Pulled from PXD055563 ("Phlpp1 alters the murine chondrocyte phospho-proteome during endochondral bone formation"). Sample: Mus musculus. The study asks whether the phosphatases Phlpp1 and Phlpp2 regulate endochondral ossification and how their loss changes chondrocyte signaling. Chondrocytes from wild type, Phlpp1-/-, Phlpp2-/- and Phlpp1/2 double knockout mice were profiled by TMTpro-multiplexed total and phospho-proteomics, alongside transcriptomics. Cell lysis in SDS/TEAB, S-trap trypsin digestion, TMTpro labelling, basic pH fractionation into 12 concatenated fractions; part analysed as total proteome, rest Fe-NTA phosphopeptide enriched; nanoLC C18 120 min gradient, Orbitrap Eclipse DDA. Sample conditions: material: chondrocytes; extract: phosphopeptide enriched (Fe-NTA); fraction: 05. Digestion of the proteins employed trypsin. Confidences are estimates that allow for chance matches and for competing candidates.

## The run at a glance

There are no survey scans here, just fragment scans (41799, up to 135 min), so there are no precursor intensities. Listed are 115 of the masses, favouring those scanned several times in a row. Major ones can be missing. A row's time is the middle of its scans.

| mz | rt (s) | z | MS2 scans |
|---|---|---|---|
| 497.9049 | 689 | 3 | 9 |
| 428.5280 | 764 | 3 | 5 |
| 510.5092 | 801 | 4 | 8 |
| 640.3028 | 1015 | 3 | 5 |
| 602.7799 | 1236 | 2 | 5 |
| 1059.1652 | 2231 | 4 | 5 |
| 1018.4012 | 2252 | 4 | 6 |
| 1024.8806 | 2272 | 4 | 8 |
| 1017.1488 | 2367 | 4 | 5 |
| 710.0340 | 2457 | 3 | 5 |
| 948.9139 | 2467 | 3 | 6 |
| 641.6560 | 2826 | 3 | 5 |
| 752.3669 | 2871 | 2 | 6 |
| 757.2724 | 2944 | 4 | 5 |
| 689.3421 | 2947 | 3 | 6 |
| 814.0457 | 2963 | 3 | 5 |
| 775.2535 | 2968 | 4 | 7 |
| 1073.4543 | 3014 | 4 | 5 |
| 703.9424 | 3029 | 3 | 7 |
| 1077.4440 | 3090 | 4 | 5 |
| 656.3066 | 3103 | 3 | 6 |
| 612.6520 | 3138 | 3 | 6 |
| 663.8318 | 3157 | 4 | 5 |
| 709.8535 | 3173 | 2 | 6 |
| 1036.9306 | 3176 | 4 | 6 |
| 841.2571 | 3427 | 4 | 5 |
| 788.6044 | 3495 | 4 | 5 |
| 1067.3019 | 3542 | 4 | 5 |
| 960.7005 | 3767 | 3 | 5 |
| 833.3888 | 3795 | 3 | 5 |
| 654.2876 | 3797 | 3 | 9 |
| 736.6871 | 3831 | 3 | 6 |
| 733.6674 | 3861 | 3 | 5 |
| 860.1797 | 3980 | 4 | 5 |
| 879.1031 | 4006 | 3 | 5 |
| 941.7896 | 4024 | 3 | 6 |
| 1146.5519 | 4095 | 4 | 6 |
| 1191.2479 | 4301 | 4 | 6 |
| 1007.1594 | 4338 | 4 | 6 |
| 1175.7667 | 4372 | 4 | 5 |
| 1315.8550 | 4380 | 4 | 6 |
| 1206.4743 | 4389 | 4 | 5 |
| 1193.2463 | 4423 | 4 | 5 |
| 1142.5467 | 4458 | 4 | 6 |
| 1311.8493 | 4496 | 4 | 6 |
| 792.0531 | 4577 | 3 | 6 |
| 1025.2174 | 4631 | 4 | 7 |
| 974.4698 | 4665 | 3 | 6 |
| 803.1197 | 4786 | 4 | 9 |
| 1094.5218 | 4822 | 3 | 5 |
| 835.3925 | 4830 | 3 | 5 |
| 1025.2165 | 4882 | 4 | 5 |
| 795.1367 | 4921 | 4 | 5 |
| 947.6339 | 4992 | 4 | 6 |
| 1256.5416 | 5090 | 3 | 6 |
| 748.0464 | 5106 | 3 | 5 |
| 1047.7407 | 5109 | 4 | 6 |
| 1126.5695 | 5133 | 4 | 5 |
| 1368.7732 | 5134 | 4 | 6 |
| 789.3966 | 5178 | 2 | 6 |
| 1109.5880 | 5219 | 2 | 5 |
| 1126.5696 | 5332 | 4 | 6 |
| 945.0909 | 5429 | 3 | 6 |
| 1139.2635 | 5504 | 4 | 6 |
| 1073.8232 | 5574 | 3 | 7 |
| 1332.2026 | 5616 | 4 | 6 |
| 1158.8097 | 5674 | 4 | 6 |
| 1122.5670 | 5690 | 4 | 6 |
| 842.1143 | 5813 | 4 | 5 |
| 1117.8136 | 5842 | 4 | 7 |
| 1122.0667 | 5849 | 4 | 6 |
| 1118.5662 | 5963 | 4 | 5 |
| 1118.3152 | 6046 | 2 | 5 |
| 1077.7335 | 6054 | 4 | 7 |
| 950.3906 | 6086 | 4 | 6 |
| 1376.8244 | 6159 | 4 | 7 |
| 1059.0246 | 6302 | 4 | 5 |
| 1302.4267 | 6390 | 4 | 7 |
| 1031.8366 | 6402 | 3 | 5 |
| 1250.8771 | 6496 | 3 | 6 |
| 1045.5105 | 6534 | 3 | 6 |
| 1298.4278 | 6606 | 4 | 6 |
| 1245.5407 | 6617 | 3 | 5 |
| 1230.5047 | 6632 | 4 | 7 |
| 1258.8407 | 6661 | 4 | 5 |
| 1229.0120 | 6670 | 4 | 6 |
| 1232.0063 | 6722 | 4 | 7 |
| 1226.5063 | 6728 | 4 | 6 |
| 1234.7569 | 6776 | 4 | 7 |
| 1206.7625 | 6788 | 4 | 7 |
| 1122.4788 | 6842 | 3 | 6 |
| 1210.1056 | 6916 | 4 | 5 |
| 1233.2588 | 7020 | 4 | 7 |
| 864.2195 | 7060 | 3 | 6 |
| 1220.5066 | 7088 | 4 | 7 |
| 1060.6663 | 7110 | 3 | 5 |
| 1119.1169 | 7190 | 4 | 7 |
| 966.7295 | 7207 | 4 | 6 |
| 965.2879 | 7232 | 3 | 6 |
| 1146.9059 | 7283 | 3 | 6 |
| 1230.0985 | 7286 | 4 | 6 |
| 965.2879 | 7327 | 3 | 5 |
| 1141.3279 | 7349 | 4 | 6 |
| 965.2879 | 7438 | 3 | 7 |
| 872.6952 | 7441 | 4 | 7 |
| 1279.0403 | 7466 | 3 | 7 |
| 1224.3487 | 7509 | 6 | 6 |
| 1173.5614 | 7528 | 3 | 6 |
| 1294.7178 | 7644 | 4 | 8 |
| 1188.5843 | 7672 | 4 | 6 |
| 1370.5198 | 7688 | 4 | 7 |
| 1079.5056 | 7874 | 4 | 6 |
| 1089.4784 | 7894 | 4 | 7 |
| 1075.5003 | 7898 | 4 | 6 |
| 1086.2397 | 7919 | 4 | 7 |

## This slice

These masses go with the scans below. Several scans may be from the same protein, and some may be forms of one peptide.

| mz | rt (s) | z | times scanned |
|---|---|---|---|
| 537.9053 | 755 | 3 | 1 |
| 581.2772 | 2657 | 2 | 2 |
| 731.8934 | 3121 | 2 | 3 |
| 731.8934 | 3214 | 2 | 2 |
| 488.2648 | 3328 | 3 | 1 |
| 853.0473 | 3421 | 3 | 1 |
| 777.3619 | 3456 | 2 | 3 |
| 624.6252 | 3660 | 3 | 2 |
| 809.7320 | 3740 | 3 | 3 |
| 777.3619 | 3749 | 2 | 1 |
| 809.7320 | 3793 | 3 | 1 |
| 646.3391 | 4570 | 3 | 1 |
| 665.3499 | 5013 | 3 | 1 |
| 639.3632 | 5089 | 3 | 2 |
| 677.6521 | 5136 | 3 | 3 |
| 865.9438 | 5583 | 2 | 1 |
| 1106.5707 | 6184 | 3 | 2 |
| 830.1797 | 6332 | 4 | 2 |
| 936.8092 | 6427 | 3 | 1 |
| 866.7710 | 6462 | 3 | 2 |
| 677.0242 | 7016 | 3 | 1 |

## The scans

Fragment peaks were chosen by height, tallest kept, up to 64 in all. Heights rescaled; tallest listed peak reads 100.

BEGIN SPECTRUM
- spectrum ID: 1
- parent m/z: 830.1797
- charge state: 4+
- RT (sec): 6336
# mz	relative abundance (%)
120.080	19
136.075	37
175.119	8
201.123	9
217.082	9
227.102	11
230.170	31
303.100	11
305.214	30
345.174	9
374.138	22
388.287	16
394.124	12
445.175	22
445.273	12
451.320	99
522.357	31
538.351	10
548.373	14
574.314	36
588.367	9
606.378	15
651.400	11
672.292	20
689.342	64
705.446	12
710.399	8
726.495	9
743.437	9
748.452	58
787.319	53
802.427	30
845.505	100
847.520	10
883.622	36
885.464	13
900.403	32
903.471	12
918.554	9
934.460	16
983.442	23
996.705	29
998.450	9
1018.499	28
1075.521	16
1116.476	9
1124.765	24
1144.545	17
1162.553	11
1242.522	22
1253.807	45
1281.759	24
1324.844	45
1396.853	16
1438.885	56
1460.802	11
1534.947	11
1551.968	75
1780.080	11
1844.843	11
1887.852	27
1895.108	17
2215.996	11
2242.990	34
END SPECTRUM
Proposed sequence: [TMTpro]-S[Phospho]AEDLTDGSYDDILNAEQLK[TMTpro]K[TMTpro]
Match probability: 0.99
Other candidates: none in contention
Fragment annotation: 451.320 -> y1, 1551.968 -> y8, 689.342 -> b4-H3PO4, 1438.885 -> y7, 787.319 -> b4, 1324.844 -> y6, 1253.807 -> y5, 136.075 -> Imm-Y, 883.622 -> y2, 574.314 -> b3-H3PO4, 900.403 -> b5, 802.427 -> b5-H3PO4, 305.214 -> cleaved tag, 996.705 -> y3, 1018.499 -> b7-H3PO4, 1124.765 -> y4, 983.442 -> b6-H2O, 1242.522 -> b9-H2O, 672.292 -> b3, 1895.108 -> y11, 1075.521 -> b8-H3PO4, 445.273 -> b2-H3PO4, 903.471 -> b6-H3PO4, 394.124 -> int(YDD), 1162.553 -> b9-H3PO4, 1780.080 -> y10, 1534.947 -> y8-NH3, 1116.476 -> b7, 217.082 -> int(TD)

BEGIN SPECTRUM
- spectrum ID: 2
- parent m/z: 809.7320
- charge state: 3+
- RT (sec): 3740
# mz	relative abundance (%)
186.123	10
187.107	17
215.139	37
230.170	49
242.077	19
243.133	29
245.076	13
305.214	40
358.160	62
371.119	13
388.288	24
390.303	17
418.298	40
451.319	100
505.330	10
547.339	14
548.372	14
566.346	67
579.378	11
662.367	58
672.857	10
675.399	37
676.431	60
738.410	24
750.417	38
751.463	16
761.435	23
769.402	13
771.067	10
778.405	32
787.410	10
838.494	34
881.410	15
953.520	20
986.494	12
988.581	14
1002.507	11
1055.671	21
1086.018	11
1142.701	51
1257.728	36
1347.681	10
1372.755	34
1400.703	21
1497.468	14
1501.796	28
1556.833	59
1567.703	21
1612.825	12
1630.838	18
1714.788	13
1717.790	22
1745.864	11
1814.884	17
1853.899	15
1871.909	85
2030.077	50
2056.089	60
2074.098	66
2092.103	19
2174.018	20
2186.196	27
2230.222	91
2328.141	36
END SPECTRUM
Proposed sequence: [TMTpro]-LSTS[Phospho]PATRDEAAS[Phospho]PGAK[TMTpro]
Match probability: 0.80
Other candidates: [TMTpro]-LST[Phospho]SPATRDEAAS[Phospho]PGAK[TMTpro] (prob. 0.10)
The peaks do not settle the modification site.
Fragment annotation for the first candidate: 451.319 -> y1, 676.431 -> y4, 1556.833 -> y13-H3PO4, 305.214 -> cleaved tag, 418.298 -> b1, 675.399 -> b4-H3PO4, 390.303 -> a1, 579.378 -> y3, 505.330 -> b2, 672.857 -> b10-H3PO4++

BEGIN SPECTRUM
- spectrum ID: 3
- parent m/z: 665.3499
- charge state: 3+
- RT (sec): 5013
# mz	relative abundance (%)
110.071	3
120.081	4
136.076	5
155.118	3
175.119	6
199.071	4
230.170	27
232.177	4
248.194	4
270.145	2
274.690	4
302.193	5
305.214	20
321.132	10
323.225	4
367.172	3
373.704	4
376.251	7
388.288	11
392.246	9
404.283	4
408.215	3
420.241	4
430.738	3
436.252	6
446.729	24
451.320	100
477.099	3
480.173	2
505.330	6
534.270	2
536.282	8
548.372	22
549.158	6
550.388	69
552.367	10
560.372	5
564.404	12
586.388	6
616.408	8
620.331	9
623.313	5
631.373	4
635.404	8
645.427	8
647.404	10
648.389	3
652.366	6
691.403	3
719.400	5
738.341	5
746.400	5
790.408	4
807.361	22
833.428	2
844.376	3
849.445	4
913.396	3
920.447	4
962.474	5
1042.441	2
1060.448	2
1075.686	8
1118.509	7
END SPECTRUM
Proposed sequence: [TMTpro]-SGS[Phospho]LDSELSVSPK[TMTpro]
Match probability: 0.98
Other candidates: none in contention
Fragment annotation: 451.320 -> y1, 548.372 -> y2, 305.214 -> cleaved tag, 392.246 -> b1, 635.404 -> y3, 746.400 -> b5-H3PO4, 962.474 -> b7-H3PO4, 274.690 -> y2++, 631.373 -> b4-H3PO4, 844.376 -> b5, 913.396 -> b6-H2O, 1042.441 -> b7-H2O, 833.428 -> b6-H3PO4, 1060.448 -> b7

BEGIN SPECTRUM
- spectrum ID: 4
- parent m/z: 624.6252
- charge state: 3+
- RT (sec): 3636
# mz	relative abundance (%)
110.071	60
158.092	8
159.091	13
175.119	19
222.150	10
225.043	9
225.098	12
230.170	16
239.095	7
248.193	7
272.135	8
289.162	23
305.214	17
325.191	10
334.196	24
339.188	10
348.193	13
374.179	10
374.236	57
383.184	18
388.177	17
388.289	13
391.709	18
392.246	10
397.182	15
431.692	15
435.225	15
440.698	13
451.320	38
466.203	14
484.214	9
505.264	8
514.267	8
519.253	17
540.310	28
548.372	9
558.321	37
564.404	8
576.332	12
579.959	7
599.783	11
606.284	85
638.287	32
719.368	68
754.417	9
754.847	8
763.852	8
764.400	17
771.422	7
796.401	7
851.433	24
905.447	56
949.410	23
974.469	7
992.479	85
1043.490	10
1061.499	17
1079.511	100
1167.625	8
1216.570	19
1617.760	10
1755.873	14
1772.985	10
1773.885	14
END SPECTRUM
Proposed sequence: [TMTpro]-S[Phospho]PSHSSWLSTEGGR
Match probability: 0.95
Other candidates: none in contention
Fragment annotation: 1079.511 -> y10, 606.284 -> y6, 992.479 -> y9, 719.368 -> y7, 110.071 -> Imm-H, 905.447 -> y8, 558.321 -> b3-H3PO4, 638.287 -> b3-H2O, 289.162 -> y3, 949.410 -> b6-H2O, 1216.570 -> y11, 175.119 -> y1, 391.709 -> b5-H3PO4++, 1061.499 -> y10-H2O, 305.214 -> cleaved tag, 388.177 -> b4-H2O++, 519.253 -> y5, 435.225 -> b6-H3PO4++, 397.182 -> b4++, 431.692 -> b5-H2O++, 348.193 -> b4-H3PO4++, 159.091 -> Imm-W, 440.698 -> b5++, 225.098 -> int(SH), 599.783 -> y11-H2O++, 484.214 -> b6++, 158.092 -> y1-NH3, 272.135 -> y3-NH3, 974.469 -> y9-H2O

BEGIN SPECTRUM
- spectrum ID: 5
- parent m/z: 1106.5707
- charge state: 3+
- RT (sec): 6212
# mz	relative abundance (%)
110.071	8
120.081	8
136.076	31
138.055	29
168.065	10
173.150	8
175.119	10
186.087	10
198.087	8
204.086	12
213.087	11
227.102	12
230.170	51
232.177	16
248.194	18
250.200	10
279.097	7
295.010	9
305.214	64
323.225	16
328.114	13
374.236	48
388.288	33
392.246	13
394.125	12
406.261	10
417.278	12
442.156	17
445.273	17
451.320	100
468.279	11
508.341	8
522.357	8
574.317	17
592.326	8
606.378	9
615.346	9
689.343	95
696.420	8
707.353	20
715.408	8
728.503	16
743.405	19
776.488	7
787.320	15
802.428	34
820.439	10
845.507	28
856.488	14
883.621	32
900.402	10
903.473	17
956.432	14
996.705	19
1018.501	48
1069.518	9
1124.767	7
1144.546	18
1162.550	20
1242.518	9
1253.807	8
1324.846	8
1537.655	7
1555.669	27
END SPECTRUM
The same neutral mass as scan 1, at another charge, but 2 min earlier. Recurring here: scan 1's b4, b5, y1, y2, y3, y4, y5 and y6.
Proposed sequence: [TMTpro]-S[Phospho]AEDLTDGSYDDILNAEQLK[TMTpro]K[TMTpro]
Match probability: 0.99
Other candidates: none in contention
Fragment annotation: 451.320 -> y1, 689.343 -> b4-H3PO4, 305.214 -> cleaved tag, 1018.501 -> b7-H3PO4, 802.428 -> b5-H3PO4, 883.621 -> y2, 136.076 -> Imm-Y, 1555.669 -> b12-H3PO4, 1162.550 -> b9-H3PO4, 996.705 -> y3, 445.273 -> b2-H3PO4, 903.473 -> b6-H3PO4, 574.317 -> b3-H3PO4, 787.320 -> b4, 394.125 -> int(YDD), 900.402 -> b5, 186.087 -> int(NA), 1242.518 -> b9-H2O, 1253.807 -> y5, 1324.846 -> y6, 776.488 -> y8++, 279.097 -> int(YD), 1124.767 -> y4

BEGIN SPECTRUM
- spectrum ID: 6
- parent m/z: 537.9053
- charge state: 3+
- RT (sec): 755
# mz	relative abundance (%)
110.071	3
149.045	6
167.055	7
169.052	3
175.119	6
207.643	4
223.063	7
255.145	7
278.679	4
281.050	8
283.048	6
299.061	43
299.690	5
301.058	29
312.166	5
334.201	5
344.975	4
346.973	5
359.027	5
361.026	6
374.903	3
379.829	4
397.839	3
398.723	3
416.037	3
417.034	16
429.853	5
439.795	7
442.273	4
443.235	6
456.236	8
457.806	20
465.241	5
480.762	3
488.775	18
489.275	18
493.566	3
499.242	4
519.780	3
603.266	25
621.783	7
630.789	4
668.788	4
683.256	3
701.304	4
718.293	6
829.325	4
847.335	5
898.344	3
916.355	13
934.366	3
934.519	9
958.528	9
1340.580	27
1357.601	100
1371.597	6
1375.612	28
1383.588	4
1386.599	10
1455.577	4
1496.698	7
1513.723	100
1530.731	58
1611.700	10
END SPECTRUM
Proposed sequence: [TMTpro]-HRS[Phospho]EDC[Carbamidomethyl]GGGPR
Match probability: 0.90
Other candidates: none in contention
Fragment annotation: 603.266 -> y6, 916.355 -> y9-H3PO4, 1611.700 -> precursor, 456.236 -> b5-H3PO4++, 621.783 -> b9-H3PO4++, 255.145 -> y2-NH3, 175.119 -> y1, 718.293 -> y7, 443.235 -> y5, 847.335 -> y8, 334.201 -> b3-H3PO4++, 299.690 -> b2++, 312.166 -> y3-NH3, 442.273 -> b1, 829.325 -> y8-H2O, 398.723 -> b4-H3PO4++, 110.071 -> Imm-H

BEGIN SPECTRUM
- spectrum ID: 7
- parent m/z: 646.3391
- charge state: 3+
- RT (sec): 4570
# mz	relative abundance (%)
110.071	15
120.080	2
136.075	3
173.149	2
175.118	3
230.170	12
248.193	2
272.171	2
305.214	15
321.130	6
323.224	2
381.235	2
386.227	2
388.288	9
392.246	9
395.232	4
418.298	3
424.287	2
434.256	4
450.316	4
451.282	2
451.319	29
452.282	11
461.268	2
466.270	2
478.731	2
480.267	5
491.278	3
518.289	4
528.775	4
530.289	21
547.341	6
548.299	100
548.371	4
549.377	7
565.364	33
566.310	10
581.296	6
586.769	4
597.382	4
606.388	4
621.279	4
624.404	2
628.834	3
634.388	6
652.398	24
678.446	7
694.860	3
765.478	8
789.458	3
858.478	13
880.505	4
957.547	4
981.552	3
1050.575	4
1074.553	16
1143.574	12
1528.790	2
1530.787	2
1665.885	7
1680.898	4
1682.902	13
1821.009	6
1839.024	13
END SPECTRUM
Proposed sequence: [TMTpro]-FLSHS[Phospho]TDSLNK[TMTpro]
Match probability: 0.98
Other candidates: none in contention
Fragment annotation: 565.364 -> b2, 451.319 -> y1, 652.398 -> b3, 1074.553 -> b7-H3PO4, 110.071 -> Imm-H, 305.214 -> cleaved tag, 858.478 -> b5-H3PO4, 452.282 -> b1, 765.478 -> y4, 678.446 -> y3, 581.296 -> b8-H3PO4++, 634.388 -> b3-H2O, 480.267 -> b6-H3PO4++, 880.505 -> y5, 586.769 -> b7++, 621.279 -> b8-H2O++, 395.232 -> b4++, 1050.575 -> y7-H3PO4, 789.458 -> b4, 694.860 -> b10-H3PO4++, 981.552 -> y6, 491.278 -> y6++, 120.080 -> Imm-F, 424.287 -> a1, 478.731 -> b5++, 624.404 -> a3, 386.227 -> b4-H2O++

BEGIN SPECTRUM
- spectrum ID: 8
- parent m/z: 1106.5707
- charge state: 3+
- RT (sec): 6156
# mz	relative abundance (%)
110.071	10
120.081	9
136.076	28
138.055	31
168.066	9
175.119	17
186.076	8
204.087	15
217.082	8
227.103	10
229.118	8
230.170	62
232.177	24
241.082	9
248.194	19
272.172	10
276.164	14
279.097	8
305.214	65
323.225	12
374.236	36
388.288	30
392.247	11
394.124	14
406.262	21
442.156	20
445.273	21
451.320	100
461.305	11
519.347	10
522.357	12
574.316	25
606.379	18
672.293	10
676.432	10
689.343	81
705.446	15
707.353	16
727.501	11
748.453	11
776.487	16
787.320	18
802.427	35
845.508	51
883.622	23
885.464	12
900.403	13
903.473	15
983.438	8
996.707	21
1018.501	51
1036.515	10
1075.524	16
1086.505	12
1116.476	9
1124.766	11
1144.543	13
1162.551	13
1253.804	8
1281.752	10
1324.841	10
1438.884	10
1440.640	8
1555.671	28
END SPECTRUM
Same precursor as scan 5. The peaks in common include scan 5's b5, y1, y2, y3, y4, y5, y6 and y8++.
Proposed sequence: [TMTpro]-S[Phospho]AEDLTDGSYDDILNAEQLK[TMTpro]K[TMTpro]
Match probability: 0.99
Other candidates: none in contention
Fragment annotation: 451.320 -> y1, 689.343 -> b4-H3PO4, 305.214 -> cleaved tag, 1018.501 -> b7-H3PO4, 802.427 -> b5-H3PO4, 1555.671 -> b12-H3PO4, 136.076 -> Imm-Y, 574.316 -> b3-H3PO4, 883.622 -> y2, 996.707 -> y3, 445.273 -> b2-H3PO4, 787.320 -> b4, 1075.524 -> b8-H3PO4, 776.487 -> y8++, 903.473 -> b6-H3PO4, 394.124 -> int(YDD), 1162.551 -> b9-H3PO4, 900.403 -> b5, 1124.766 -> y4, 1438.884 -> y7, 1324.841 -> y6, 672.293 -> b3, 1116.476 -> b7, 229.118 -> int(DL), 217.082 -> int(TD), 1440.640 -> b11-H3PO4, 1253.804 -> y5, 983.438 -> b6-H2O, 279.097 -> int(YD)

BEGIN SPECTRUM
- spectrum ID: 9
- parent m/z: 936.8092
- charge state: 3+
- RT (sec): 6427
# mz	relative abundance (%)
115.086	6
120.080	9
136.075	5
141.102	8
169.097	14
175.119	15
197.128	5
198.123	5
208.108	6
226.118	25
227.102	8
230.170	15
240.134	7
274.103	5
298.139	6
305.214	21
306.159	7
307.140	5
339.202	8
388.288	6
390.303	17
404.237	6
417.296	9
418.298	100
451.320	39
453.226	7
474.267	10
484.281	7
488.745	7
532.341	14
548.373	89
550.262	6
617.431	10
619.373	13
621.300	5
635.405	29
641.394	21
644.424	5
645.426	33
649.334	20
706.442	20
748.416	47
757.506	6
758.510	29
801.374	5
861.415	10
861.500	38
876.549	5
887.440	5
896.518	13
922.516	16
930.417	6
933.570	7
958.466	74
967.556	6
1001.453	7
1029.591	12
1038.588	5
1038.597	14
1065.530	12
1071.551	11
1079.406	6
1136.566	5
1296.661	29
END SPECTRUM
Proposed sequence: [TMTpro]-IPGS[Phospho]PSAAASSADMTFGGLASPK[TMTpro]
Match probability: 0.90
Other candidates: [TMTpro]-IPGSPS[Phospho]AAASSADMTFGGLASPK[TMTpro] (prob. 0.10)
The peaks do not settle the modification site.
Fragment annotation for the first candidate: 418.298 -> b1, 548.373 -> y2, 451.320 -> y1, 635.405 -> y3, 305.214 -> cleaved tag, 641.394 -> b4-H3PO4, 706.442 -> y4, 390.303 -> a1, 896.518 -> b7-H3PO4, 1065.530 -> b8, 120.080 -> Imm-F, 933.570 -> y7, 967.556 -> b8-H3PO4, 876.549 -> y6, 274.103 -> int(SAD), 1136.566 -> b9, 1038.588 -> b9-H3PO4

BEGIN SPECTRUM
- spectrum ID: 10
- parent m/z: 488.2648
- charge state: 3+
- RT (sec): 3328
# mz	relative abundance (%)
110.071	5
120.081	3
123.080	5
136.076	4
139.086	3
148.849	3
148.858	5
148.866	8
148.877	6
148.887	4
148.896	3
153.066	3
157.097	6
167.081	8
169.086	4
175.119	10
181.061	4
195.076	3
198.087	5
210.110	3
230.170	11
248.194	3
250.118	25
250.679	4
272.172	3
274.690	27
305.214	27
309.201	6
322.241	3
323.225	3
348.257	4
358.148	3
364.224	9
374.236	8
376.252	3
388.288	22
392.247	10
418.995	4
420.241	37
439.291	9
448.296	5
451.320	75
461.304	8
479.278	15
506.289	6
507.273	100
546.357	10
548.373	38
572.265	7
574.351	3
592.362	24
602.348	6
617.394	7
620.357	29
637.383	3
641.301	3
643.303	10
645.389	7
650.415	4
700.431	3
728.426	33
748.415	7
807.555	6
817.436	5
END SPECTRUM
Proposed sequence: [TMTpro]-DSIQS[Phospho]PK[TMTpro]
Match probability: 0.99
Other candidates: none in contention
Fragment annotation: 507.273 -> b2, 451.320 -> y1, 548.373 -> y2, 420.241 -> b1, 620.357 -> b3, 274.690 -> y2++, 305.214 -> cleaved tag, 592.362 -> a3, 479.278 -> a2, 392.247 -> a1, 748.415 -> b4, 617.394 -> y3-H3PO4, 309.201 -> y3-H3PO4++, 602.348 -> b3-H2O, 817.436 -> b5-H3PO4

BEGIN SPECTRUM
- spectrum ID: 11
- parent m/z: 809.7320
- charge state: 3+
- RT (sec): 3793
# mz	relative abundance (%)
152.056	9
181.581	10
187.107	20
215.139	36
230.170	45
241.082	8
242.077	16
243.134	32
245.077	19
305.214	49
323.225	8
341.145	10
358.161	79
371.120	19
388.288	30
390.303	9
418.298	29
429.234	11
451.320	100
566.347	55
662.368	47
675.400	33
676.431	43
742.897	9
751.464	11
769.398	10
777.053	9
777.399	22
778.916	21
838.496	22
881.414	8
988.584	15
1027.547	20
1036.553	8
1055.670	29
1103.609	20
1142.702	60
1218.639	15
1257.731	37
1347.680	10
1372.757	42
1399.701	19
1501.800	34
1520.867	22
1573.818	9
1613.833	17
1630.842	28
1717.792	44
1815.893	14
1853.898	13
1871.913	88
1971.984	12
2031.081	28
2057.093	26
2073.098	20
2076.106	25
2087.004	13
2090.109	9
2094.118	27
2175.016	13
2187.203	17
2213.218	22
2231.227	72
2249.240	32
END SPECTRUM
Proposed sequence: [TMTpro]-LSTS[Phospho]PATRDEAAS[Phospho]PGAK[TMTpro]
Match probability: 0.60
Other candidates: [TMTpro]-LS[Phospho]TSPATRDEAAS[Phospho]PGAK[TMTpro] (prob. 0.15); [TMTpro]-LST[Phospho]SPATRDEAAS[Phospho]PGAK[TMTpro] (prob. 0.15); none of these (prob. 0.10)
The peaks do not settle the modification site.
Fragment annotation for the first candidate: 451.320 -> y1, 305.214 -> cleaved tag, 676.431 -> y4, 675.400 -> b4-H3PO4, 418.298 -> b1, 778.916 -> y13-H3PO4++, 390.303 -> a1

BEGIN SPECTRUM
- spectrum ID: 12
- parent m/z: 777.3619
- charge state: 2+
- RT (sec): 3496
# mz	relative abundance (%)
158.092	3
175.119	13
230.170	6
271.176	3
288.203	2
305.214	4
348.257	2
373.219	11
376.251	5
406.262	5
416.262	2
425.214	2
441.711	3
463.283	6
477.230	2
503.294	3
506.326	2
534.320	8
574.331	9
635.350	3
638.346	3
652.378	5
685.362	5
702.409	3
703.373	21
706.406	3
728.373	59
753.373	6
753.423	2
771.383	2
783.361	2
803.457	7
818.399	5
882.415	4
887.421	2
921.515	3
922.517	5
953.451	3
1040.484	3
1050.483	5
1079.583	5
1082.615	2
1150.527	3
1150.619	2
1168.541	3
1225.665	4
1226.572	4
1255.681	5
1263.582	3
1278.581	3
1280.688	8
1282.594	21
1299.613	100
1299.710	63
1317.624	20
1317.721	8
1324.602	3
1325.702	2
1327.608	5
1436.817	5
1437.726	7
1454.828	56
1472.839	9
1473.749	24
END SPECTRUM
Proposed sequence: [TMTpro]-TYS[Phospho]DEASQLR
Match probability: 0.99
Other candidates: none in contention
Fragment annotation: 728.373 -> precursor-H3PO4++, 703.373 -> y6, 175.119 -> y1, 574.331 -> y5, 753.373 -> b4-H3PO4, 1050.483 -> y9-H3PO4, 406.262 -> b1, 685.362 -> y6-H2O, 818.399 -> y7, 882.415 -> b5-H3PO4, 305.214 -> cleaved tag, 503.294 -> y4, 158.092 -> y1-NH3, 1040.484 -> b7-H3PO4, 1168.541 -> b8-H3PO4, 953.451 -> b6-H3PO4, 638.346 -> b3-H3PO4, 271.176 -> y2-NH3, 887.421 -> y8-H3PO4, 416.262 -> y3, 288.203 -> y2

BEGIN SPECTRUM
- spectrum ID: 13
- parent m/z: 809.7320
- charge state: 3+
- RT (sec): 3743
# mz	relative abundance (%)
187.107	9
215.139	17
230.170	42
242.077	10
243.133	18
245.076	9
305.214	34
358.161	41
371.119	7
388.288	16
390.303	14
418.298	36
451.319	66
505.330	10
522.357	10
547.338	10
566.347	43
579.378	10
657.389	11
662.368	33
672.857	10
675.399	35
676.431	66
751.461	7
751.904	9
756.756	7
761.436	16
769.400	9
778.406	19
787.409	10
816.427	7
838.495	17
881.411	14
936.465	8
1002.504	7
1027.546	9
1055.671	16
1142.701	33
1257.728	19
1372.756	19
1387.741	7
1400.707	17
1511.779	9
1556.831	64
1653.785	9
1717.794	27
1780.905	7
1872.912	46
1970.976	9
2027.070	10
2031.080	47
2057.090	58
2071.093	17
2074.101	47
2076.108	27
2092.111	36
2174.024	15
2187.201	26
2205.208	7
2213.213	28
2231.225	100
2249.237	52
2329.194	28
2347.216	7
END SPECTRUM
Proposed sequence: [TMTpro]-LSTS[Phospho]PATRDEAAS[Phospho]PGAK[TMTpro]
Match probability: 0.85
Other candidates: [TMTpro]-LST[Phospho]SPATRDEAAS[Phospho]PGAK[TMTpro] (prob. 0.10)
The peaks do not settle the modification site.
Fragment annotation for the first candidate: 676.431 -> y4, 451.319 -> y1, 1556.831 -> y13-H3PO4, 418.298 -> b1, 675.399 -> b4-H3PO4, 305.214 -> cleaved tag, 390.303 -> a1, 522.357 -> y2, 579.378 -> y3, 505.330 -> b2, 672.857 -> b10-H3PO4++, 1653.785 -> b13-H3PO4

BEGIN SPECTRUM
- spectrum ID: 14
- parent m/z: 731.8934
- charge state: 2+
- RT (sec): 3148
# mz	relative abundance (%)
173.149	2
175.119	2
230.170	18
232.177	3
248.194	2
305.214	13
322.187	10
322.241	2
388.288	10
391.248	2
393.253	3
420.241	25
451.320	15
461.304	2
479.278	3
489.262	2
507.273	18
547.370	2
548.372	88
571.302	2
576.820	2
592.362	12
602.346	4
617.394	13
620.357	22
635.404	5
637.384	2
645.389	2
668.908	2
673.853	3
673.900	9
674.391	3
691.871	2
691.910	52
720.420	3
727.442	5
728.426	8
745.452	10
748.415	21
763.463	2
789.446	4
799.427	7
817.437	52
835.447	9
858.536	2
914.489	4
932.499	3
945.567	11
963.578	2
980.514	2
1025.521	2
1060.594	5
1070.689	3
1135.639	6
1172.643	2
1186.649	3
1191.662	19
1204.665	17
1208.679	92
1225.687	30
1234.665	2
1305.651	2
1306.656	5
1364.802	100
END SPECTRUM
Same neutral mass as scan 10, in a different charge state, but 3 min earlier. Shared peaks include that scan's b1, b2, b3, b4, y1 and y2.
Proposed sequence: [TMTpro]-DSIQS[Phospho]PK[TMTpro]
Match probability: 0.99
Other candidates: none in contention
Fragment annotation: 548.372 -> y2, 817.437 -> b5-H3PO4, 420.241 -> b1, 620.357 -> b3, 748.415 -> b4, 507.273 -> b2, 451.320 -> y1, 305.214 -> cleaved tag, 617.394 -> y3-H3PO4, 592.362 -> a3, 945.567 -> y6-H3PO4, 745.452 -> y4-H3PO4, 914.489 -> b6-H3PO4, 602.346 -> b3-H2O, 479.278 -> a2, 720.420 -> a4, 858.536 -> y5-H3PO4, 489.262 -> b2-H2O

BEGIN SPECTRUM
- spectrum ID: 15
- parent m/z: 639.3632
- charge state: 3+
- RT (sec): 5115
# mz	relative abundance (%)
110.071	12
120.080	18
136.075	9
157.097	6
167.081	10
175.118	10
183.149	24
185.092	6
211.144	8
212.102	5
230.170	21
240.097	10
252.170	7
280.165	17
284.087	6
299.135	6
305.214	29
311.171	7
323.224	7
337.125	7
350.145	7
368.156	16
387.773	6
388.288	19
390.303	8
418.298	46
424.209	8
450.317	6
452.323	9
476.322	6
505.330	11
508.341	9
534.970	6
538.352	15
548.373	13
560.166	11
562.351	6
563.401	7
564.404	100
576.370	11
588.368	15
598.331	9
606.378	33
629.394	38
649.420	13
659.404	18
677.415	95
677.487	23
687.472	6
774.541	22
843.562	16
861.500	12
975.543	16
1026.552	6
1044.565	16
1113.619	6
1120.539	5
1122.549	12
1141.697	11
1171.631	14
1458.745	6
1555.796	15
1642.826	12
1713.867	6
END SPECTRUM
Proposed sequence: [TMTpro]-LSTAPSNS[Phospho]PILK[TMTpro]
Match probability: 0.99
Other candidates: none in contention
Fragment annotation: 564.404 -> y2, 677.415 -> b4, 418.298 -> b1, 606.378 -> b3, 305.214 -> cleaved tag, 183.149 -> int(PI-CO), 677.487 -> y3, 774.541 -> y4, 659.404 -> b4-H2O, 843.562 -> y5-H3PO4, 975.543 -> b7, 1044.565 -> b8-H3PO4, 588.368 -> b3-H2O, 649.420 -> a4, 861.500 -> b6, 505.330 -> b2, 1141.697 -> y8-H3PO4, 167.081 -> int(PS-H2O), 390.303 -> a1, 211.144 -> int(PI), 185.092 -> int(PS), 157.097 -> int(PS-CO), 387.773 -> y4++, 299.135 -> int(PSN)

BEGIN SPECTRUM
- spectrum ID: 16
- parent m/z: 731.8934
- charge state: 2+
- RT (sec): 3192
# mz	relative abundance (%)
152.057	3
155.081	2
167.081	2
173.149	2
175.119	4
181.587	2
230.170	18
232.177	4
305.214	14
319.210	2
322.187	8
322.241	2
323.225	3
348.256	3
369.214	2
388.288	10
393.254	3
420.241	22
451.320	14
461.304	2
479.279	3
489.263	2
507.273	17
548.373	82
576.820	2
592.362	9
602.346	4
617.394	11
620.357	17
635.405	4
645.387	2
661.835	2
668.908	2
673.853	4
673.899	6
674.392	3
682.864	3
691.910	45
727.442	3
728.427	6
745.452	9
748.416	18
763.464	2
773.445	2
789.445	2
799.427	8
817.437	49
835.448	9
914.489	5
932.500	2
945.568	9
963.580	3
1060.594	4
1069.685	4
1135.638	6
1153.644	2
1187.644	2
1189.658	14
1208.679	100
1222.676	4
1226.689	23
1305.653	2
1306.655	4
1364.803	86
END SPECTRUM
The same precursor as scan 14. The peaks in common include scan 14's b1, b2, b3, b4, y1 and y2.
Proposed sequence: [TMTpro]-DSIQS[Phospho]PK[TMTpro]
Match probability: 0.99
Other candidates: none in contention
Fragment annotation: 548.373 -> y2, 817.437 -> b5-H3PO4, 420.241 -> b1, 748.416 -> b4, 507.273 -> b2, 620.357 -> b3, 451.320 -> y1, 305.214 -> cleaved tag, 617.394 -> y3-H3PO4, 745.452 -> y4-H3PO4, 945.568 -> y6-H3PO4, 592.362 -> a3, 914.489 -> b6-H3PO4, 602.346 -> b3-H2O, 479.279 -> a2, 489.263 -> b2-H2O

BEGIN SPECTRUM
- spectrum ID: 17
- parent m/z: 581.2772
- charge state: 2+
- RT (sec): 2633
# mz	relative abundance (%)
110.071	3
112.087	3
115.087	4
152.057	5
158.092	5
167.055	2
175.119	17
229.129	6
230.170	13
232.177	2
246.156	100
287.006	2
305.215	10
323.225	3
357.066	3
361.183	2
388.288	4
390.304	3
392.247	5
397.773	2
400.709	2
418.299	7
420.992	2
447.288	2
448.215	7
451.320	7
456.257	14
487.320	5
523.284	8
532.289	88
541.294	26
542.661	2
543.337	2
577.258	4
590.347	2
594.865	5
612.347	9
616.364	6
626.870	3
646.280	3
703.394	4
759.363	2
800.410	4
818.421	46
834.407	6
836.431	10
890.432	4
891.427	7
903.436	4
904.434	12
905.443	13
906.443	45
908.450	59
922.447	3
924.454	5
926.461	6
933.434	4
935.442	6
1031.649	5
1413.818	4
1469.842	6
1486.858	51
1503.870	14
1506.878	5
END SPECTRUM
Proposed sequence: [TMTpro]-LS[Phospho]ESDAR
Match probability: 0.99
Other candidates: none in contention
Fragment annotation: 246.156 -> y2, 532.289 -> precursor-H3PO4++, 818.421 -> b5-H3PO4, 175.119 -> y1, 305.215 -> cleaved tag, 418.299 -> b1, 448.215 -> y4, 229.129 -> y2-NH3, 616.364 -> b3-H3PO4, 158.092 -> y1-NH3, 487.320 -> b2-H3PO4, 577.258 -> y5, 703.394 -> b4-H3PO4, 112.087 -> Imm-R-NH3, 390.304 -> a1, 646.280 -> y6-H3PO4, 361.183 -> y3

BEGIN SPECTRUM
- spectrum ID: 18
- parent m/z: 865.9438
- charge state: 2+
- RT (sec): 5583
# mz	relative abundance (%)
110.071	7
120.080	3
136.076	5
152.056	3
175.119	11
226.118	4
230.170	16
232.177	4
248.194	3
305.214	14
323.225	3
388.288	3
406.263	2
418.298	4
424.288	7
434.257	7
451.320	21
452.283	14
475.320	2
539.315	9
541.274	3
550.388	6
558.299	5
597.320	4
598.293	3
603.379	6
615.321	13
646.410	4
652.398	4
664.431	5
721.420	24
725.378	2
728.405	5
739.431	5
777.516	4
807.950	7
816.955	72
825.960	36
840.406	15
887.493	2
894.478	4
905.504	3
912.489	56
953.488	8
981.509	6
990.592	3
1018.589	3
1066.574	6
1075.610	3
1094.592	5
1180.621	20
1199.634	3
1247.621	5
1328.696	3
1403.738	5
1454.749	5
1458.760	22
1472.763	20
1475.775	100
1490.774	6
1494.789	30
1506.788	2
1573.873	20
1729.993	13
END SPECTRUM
Proposed sequence: [TMTpro]-FSLS[Phospho]PSLGPQASR
Match probability: 0.95
Other candidates: none in contention
Fragment annotation: 816.955 -> precursor-H3PO4++, 912.489 -> y9, 721.420 -> b4-H3PO4, 305.214 -> cleaved tag, 452.283 -> b1, 615.321 -> y6, 175.119 -> y1, 539.315 -> b2, 424.288 -> a1, 981.509 -> y10-H3PO4, 558.299 -> y5, 1094.592 -> y11-H3PO4, 728.405 -> y7, 652.398 -> b3, 894.478 -> y9-H2O, 1018.589 -> b7-H3PO4, 120.080 -> Imm-F, 541.274 -> y5-NH3, 1075.610 -> b8-H3PO4, 598.293 -> y6-NH3, 905.504 -> b6-H3PO4
Another precursor seems to contribute: [TMTpro]-EYQDLLNVK[TMTpro] (2+), giving 451.320 -> y1, 550.388 -> y2, 597.320 -> b2, 664.431 -> y3, 725.378 -> b3, 777.516 -> y4, 840.406 -> b4, 953.488 -> b5, 1066.574 -> b6, 1180.621 -> b7

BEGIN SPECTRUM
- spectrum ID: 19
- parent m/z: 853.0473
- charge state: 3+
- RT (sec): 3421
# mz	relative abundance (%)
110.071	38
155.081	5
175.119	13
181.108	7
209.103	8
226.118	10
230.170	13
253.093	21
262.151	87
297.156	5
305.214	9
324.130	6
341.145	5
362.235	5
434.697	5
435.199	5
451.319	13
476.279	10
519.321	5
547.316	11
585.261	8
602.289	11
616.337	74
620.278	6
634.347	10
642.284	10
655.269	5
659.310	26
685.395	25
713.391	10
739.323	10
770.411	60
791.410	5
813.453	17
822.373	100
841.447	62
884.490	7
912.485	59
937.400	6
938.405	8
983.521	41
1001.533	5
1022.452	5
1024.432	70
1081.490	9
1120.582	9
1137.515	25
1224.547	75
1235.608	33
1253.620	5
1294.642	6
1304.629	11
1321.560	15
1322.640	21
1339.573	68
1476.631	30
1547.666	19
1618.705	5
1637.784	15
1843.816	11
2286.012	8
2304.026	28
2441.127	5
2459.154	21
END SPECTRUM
Proposed sequence: [TMTpro]-GNAS[Phospho]PGAAAHDSISDYGPQDSR
Match probability: 0.99
Other candidates: none in contention
Fragment annotation: 822.373 -> y7, 262.151 -> y2, 1224.547 -> y11, 616.337 -> b4-H3PO4, 1024.432 -> y9, 1339.573 -> y12, 841.447 -> b7-H3PO4, 770.411 -> b6-H3PO4, 912.485 -> b8-H3PO4, 983.521 -> b9-H3PO4, 110.071 -> Imm-H, 1235.608 -> b11-H3PO4, 1476.631 -> y13, 659.310 -> y6, 1137.515 -> y10, 1322.640 -> b12-H3PO4, 253.093 -> int(HD), 1547.666 -> y14, 1637.784 -> b15-H3PO4, 1321.560 -> y12-H2O, 175.119 -> y1, 1843.816 -> y18, 602.289 -> y5, 547.316 -> b3, 226.118 -> int(PQ), 476.279 -> b2, 642.284 -> y6-NH3, 713.391 -> b5-H3PO4, 1081.490 -> b9, 1120.582 -> b10-H3PO4, 305.214 -> cleaved tag, 209.103 -> int(AH), 585.261 -> y5-NH3, 181.108 -> int(AH-CO), 937.400 -> y8, 324.130 -> int(AHD), 362.235 -> b1, 297.156 -> int(PGAA), 1618.705 -> y15, 341.145 -> int(PQD), 155.081 -> int(PG), 519.321 -> a3

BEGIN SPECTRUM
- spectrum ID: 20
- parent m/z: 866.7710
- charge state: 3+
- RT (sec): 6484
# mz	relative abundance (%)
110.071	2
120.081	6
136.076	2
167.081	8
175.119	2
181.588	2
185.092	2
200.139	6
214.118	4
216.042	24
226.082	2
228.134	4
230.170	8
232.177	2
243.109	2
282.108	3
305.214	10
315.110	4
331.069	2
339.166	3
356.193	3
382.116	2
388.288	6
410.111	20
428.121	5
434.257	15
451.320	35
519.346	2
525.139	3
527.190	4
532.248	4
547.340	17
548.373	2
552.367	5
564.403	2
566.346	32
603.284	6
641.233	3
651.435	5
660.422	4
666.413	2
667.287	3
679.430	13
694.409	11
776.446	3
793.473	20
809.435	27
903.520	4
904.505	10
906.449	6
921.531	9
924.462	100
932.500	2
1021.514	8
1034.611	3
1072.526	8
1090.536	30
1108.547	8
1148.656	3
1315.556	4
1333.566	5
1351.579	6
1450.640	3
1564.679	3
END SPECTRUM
Proposed sequence: [TMTpro]-ELFDDPSY[Phospho]VNIQNLDK[TMTpro]
Match probability: 0.95
Other candidates: none in contention
Fragment annotation: 924.462 -> b5, 451.320 -> y1, 566.346 -> y2, 1090.536 -> b7-H2O, 809.435 -> b4, 216.042 -> Imm-Y(ph), 410.111 -> int(PSY[Phospho]-H2O), 793.473 -> y4, 547.340 -> b2, 434.257 -> b1, 679.430 -> y3, 694.409 -> b3, 904.505 -> y5-NH3, 305.214 -> cleaved tag, 921.531 -> y5, 1108.547 -> b7, 167.081 -> int(PS-H2O), 1021.514 -> b6, 906.449 -> b5-H2O, 200.139 -> int(NI-CO), 1351.579 -> b8, 120.081 -> Imm-F, 428.121 -> int(PSY[Phospho]), 1333.566 -> b8-H2O, 903.520 -> y5-H2O, 214.118 -> int(VN), 527.190 -> int(PSY[Phospho]V), 228.134 -> int(NI), 1564.679 -> b10, 1034.611 -> y6, 641.233 -> int(PSY[Phospho]VN), 356.193 -> int(NIQ), 1450.640 -> b9, 776.446 -> y4-NH3, 1148.656 -> y7, 185.092 -> int(PS), 519.346 -> a2, 666.413 -> a3, 331.069 -> int(SY[Phospho]), 243.109 -> int(QN), 136.076 -> Imm-Y

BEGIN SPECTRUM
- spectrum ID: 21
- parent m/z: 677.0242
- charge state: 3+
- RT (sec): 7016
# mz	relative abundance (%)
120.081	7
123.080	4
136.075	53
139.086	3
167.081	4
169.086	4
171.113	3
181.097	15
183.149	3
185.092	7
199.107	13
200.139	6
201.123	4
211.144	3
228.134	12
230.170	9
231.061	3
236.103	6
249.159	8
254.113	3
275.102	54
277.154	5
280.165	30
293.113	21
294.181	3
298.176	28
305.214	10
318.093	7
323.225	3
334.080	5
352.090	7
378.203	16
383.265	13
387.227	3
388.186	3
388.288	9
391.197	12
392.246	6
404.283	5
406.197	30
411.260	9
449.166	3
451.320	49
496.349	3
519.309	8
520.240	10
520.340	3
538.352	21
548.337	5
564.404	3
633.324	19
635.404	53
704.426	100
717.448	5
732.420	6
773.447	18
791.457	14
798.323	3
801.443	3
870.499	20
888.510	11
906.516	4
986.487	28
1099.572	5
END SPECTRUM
Proposed sequence: [Acetyl]-SYINLPTVLPSS[Phospho]PSK[TMTpro]
Match probability: 0.95
Other candidates: none in contention
Fragment annotation: 704.426 -> y4-H3PO4, 275.102 -> b2-H2O, 635.404 -> y3, 136.075 -> Imm-Y, 451.320 -> y1, 280.165 -> int(PTV-H2O), 406.197 -> b3, 986.487 -> y6, 298.176 -> int(PTV), 293.113 -> b2, 538.352 -> y2, 633.324 -> b5, 378.203 -> a3, 181.097 -> int(PT-H2O), 791.457 -> y5-H3PO4, 199.107 -> int(PT), 391.197 -> int(YIN), 228.134 -> int(IN), 888.510 -> y6-H3PO4, 305.214 -> cleaved tag, 520.240 -> b4, 411.260 -> int(LPTV), 249.159 -> int(YI-CO), 352.090 -> int(PSS[Phospho]), 185.092 -> int(PS), 200.139 -> int(IN-CO), 334.080 -> int(PSS[Phospho]-H2O), 1099.572 -> y7, 277.154 -> int(YI), 167.081 -> int(PS-H2O), 201.123 -> int(TV), 211.144 -> int(LP), 520.340 -> y2-H2O, 171.113 -> int(PT-CO), 183.149 -> int(LP-CO), 388.186 -> b3-H2O

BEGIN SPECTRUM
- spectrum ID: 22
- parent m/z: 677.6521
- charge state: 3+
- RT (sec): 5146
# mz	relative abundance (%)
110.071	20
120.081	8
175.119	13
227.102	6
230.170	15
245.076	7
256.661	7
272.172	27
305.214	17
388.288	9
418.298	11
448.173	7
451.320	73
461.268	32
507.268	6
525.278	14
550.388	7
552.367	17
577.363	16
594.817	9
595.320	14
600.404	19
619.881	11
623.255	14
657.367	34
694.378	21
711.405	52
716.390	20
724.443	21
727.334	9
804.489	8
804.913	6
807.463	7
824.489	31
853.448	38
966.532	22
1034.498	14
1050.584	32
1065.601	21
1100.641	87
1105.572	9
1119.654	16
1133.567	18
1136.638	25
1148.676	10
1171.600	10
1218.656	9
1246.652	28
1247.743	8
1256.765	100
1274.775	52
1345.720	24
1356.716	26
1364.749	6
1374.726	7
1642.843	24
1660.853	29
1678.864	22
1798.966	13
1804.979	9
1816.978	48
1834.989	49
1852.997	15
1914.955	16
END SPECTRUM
Proposed sequence: [TMTpro]-SS[Phospho]PASS[Phospho]PELPWRPR
Match probability: 0.70
Other candidates: [TMTpro]-S[Phospho]SPASS[Phospho]PELPWRPR (prob. 0.25)
The peaks do not settle the modification site.
Fragment annotation for the first candidate: 711.405 -> y5, 1050.584 -> y8, 461.268 -> b2-H3PO4, 824.489 -> y6, 272.172 -> y2, 694.378 -> y5-NH3, 716.390 -> b5-H3PO4, 305.214 -> cleaved tag, 175.119 -> y1, 727.334 -> b4, 1374.726 -> y12-H3PO4, 807.463 -> y6-NH3

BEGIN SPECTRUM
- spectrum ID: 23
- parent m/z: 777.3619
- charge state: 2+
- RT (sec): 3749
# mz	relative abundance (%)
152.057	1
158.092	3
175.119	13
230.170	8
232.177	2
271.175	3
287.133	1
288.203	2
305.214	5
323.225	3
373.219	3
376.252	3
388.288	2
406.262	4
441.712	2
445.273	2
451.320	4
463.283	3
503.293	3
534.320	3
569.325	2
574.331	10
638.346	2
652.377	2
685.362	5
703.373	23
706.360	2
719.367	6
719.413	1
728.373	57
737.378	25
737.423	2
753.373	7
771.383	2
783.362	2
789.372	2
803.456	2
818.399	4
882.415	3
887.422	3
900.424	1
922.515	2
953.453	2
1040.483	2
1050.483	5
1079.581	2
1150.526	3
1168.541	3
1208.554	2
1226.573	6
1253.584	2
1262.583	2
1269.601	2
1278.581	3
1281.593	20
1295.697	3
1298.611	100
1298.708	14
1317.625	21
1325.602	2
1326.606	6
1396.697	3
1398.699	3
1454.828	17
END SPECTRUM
The same precursor as scan 12, but 4 min later. The peaks in common include that scan's b1, y1, y2, y4, y5, y6 and y7.
Proposed sequence: [TMTpro]-TYS[Phospho]DEASQLR
Match probability: 0.99
Other candidates: none in contention
Fragment annotation: 728.373 -> precursor-H3PO4++, 703.373 -> y6, 175.119 -> y1, 574.331 -> y5, 753.373 -> b4-H3PO4, 1050.483 -> y9-H3PO4, 305.214 -> cleaved tag, 685.362 -> y6-H2O, 406.262 -> b1, 818.399 -> y7, 882.415 -> b5-H3PO4, 1168.541 -> b8-H3PO4, 503.293 -> y4, 271.175 -> y2-NH3, 158.092 -> y1-NH3, 887.422 -> y8-H3PO4, 953.453 -> b6-H3PO4, 638.346 -> b3-H3PO4, 569.325 -> b2, 288.203 -> y2, 1040.483 -> b7-H3PO4, 287.133 -> int(ASQ)

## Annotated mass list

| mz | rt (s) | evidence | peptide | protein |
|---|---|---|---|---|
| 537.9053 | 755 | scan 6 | [TMTpro]-HRS[Phospho]EDC[Carbamidomethyl]GGGPR | Tcf20 |
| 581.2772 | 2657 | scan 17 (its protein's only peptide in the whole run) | [TMTpro]-LS[Phospho]ESDAR | Plekhh2 (rests on one peptide) |
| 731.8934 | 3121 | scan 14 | [TMTpro]-DSIQS[Phospho]PK[TMTpro] | Rab11fip5 |
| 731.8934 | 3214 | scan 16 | [TMTpro]-DSIQS[Phospho]PK[TMTpro] | Rab11fip5 |
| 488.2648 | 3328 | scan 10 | [TMTpro]-DSIQS[Phospho]PK[TMTpro] | Rab11fip5 |
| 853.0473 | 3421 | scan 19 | [TMTpro]-GNAS[Phospho]PGAAAHDSISDYGPQDSR | Tcf20 |
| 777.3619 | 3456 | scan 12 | [TMTpro]-TYS[Phospho]DEASQLR | Rab11fip5 |
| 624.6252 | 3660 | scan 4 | [TMTpro]-S[Phospho]PSHSSWLSTEGGR | Rab11fip5 |
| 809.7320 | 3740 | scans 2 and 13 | [TMTpro]-LSTS[Phospho]PATRDEAAS[Phospho]PGAK[TMTpro] (site uncertain) | Tcf20 |
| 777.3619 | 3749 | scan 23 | [TMTpro]-TYS[Phospho]DEASQLR | Rab11fip5 |
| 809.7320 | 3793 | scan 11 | [TMTpro]-LSTS[Phospho]PATRDEAAS[Phospho]PGAK[TMTpro] (site uncertain) | Tcf20 |
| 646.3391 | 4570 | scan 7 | [TMTpro]-FLSHS[Phospho]TDSLNK[TMTpro] | Akap13 |
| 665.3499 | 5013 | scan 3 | [TMTpro]-SGS[Phospho]LDSELSVSPK[TMTpro] | Akap13 |
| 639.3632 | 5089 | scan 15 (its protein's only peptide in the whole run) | [TMTpro]-LSTAPSNS[Phospho]PILK[TMTpro] | Amotl1 (rests on one peptide) |
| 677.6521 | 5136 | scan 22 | [TMTpro]-SS[Phospho]PASS[Phospho]PELPWRPR (site uncertain) | Fam53c |
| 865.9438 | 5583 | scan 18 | [TMTpro]-FSLS[Phospho]PSLGPQASR | Fam53c |
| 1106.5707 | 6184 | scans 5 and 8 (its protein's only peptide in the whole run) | [TMTpro]-S[Phospho]AEDLTDGSYDDILNAEQLK[TMTpro]K[TMTpro] | Armc10 (rests on one peptide) |
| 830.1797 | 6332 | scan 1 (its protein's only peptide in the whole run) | [TMTpro]-S[Phospho]AEDLTDGSYDDILNAEQLK[TMTpro]K[TMTpro] | Armc10 (rests on one peptide) |
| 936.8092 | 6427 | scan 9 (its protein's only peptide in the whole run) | [TMTpro]-IPGS[Phospho]PSAAASSADMTFGGLASPK[TMTpro] (site uncertain) | Mycbp2 (rests on one peptide) |
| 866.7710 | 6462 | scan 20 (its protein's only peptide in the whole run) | [TMTpro]-ELFDDPSY[Phospho]VNIQNLDK[TMTpro] | Shc1 (rests on one peptide) |
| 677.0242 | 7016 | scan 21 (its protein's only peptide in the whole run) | [Acetyl]-SYINLPTVLPSS[Phospho]PSK[TMTpro] | Tk1 (rests on one peptide) |

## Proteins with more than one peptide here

- Scans 2, 6, 11, 13 and 19: 3 peptides of Transcription factor 20 (Tcf20, Q9EPQ8). These scans cover residues 600-616, 991-1012 and 1817-1827 of its 1987 residues.
- Scans 3 and 7: 2 peptides of A-kinase anchor protein 13 (Akap13, E9Q394). These scans cover residues 1888-1898 and 2682-2694 of its 2776 residues.
- Scans 4, 10, 12, 14, 16 and 23: 3 peptides of Rab11 family-interacting protein 5 (Rab11fip5, Q6ZQ33). These scans cover residues 313-333 and 340-349 of its 1353 residues.
- Scans 18 and 22: 2 peptides of Protein FAM53C (Fam53c, Q8BXQ8). These scans cover residues 231-243 and 250-263 of its 393 residues.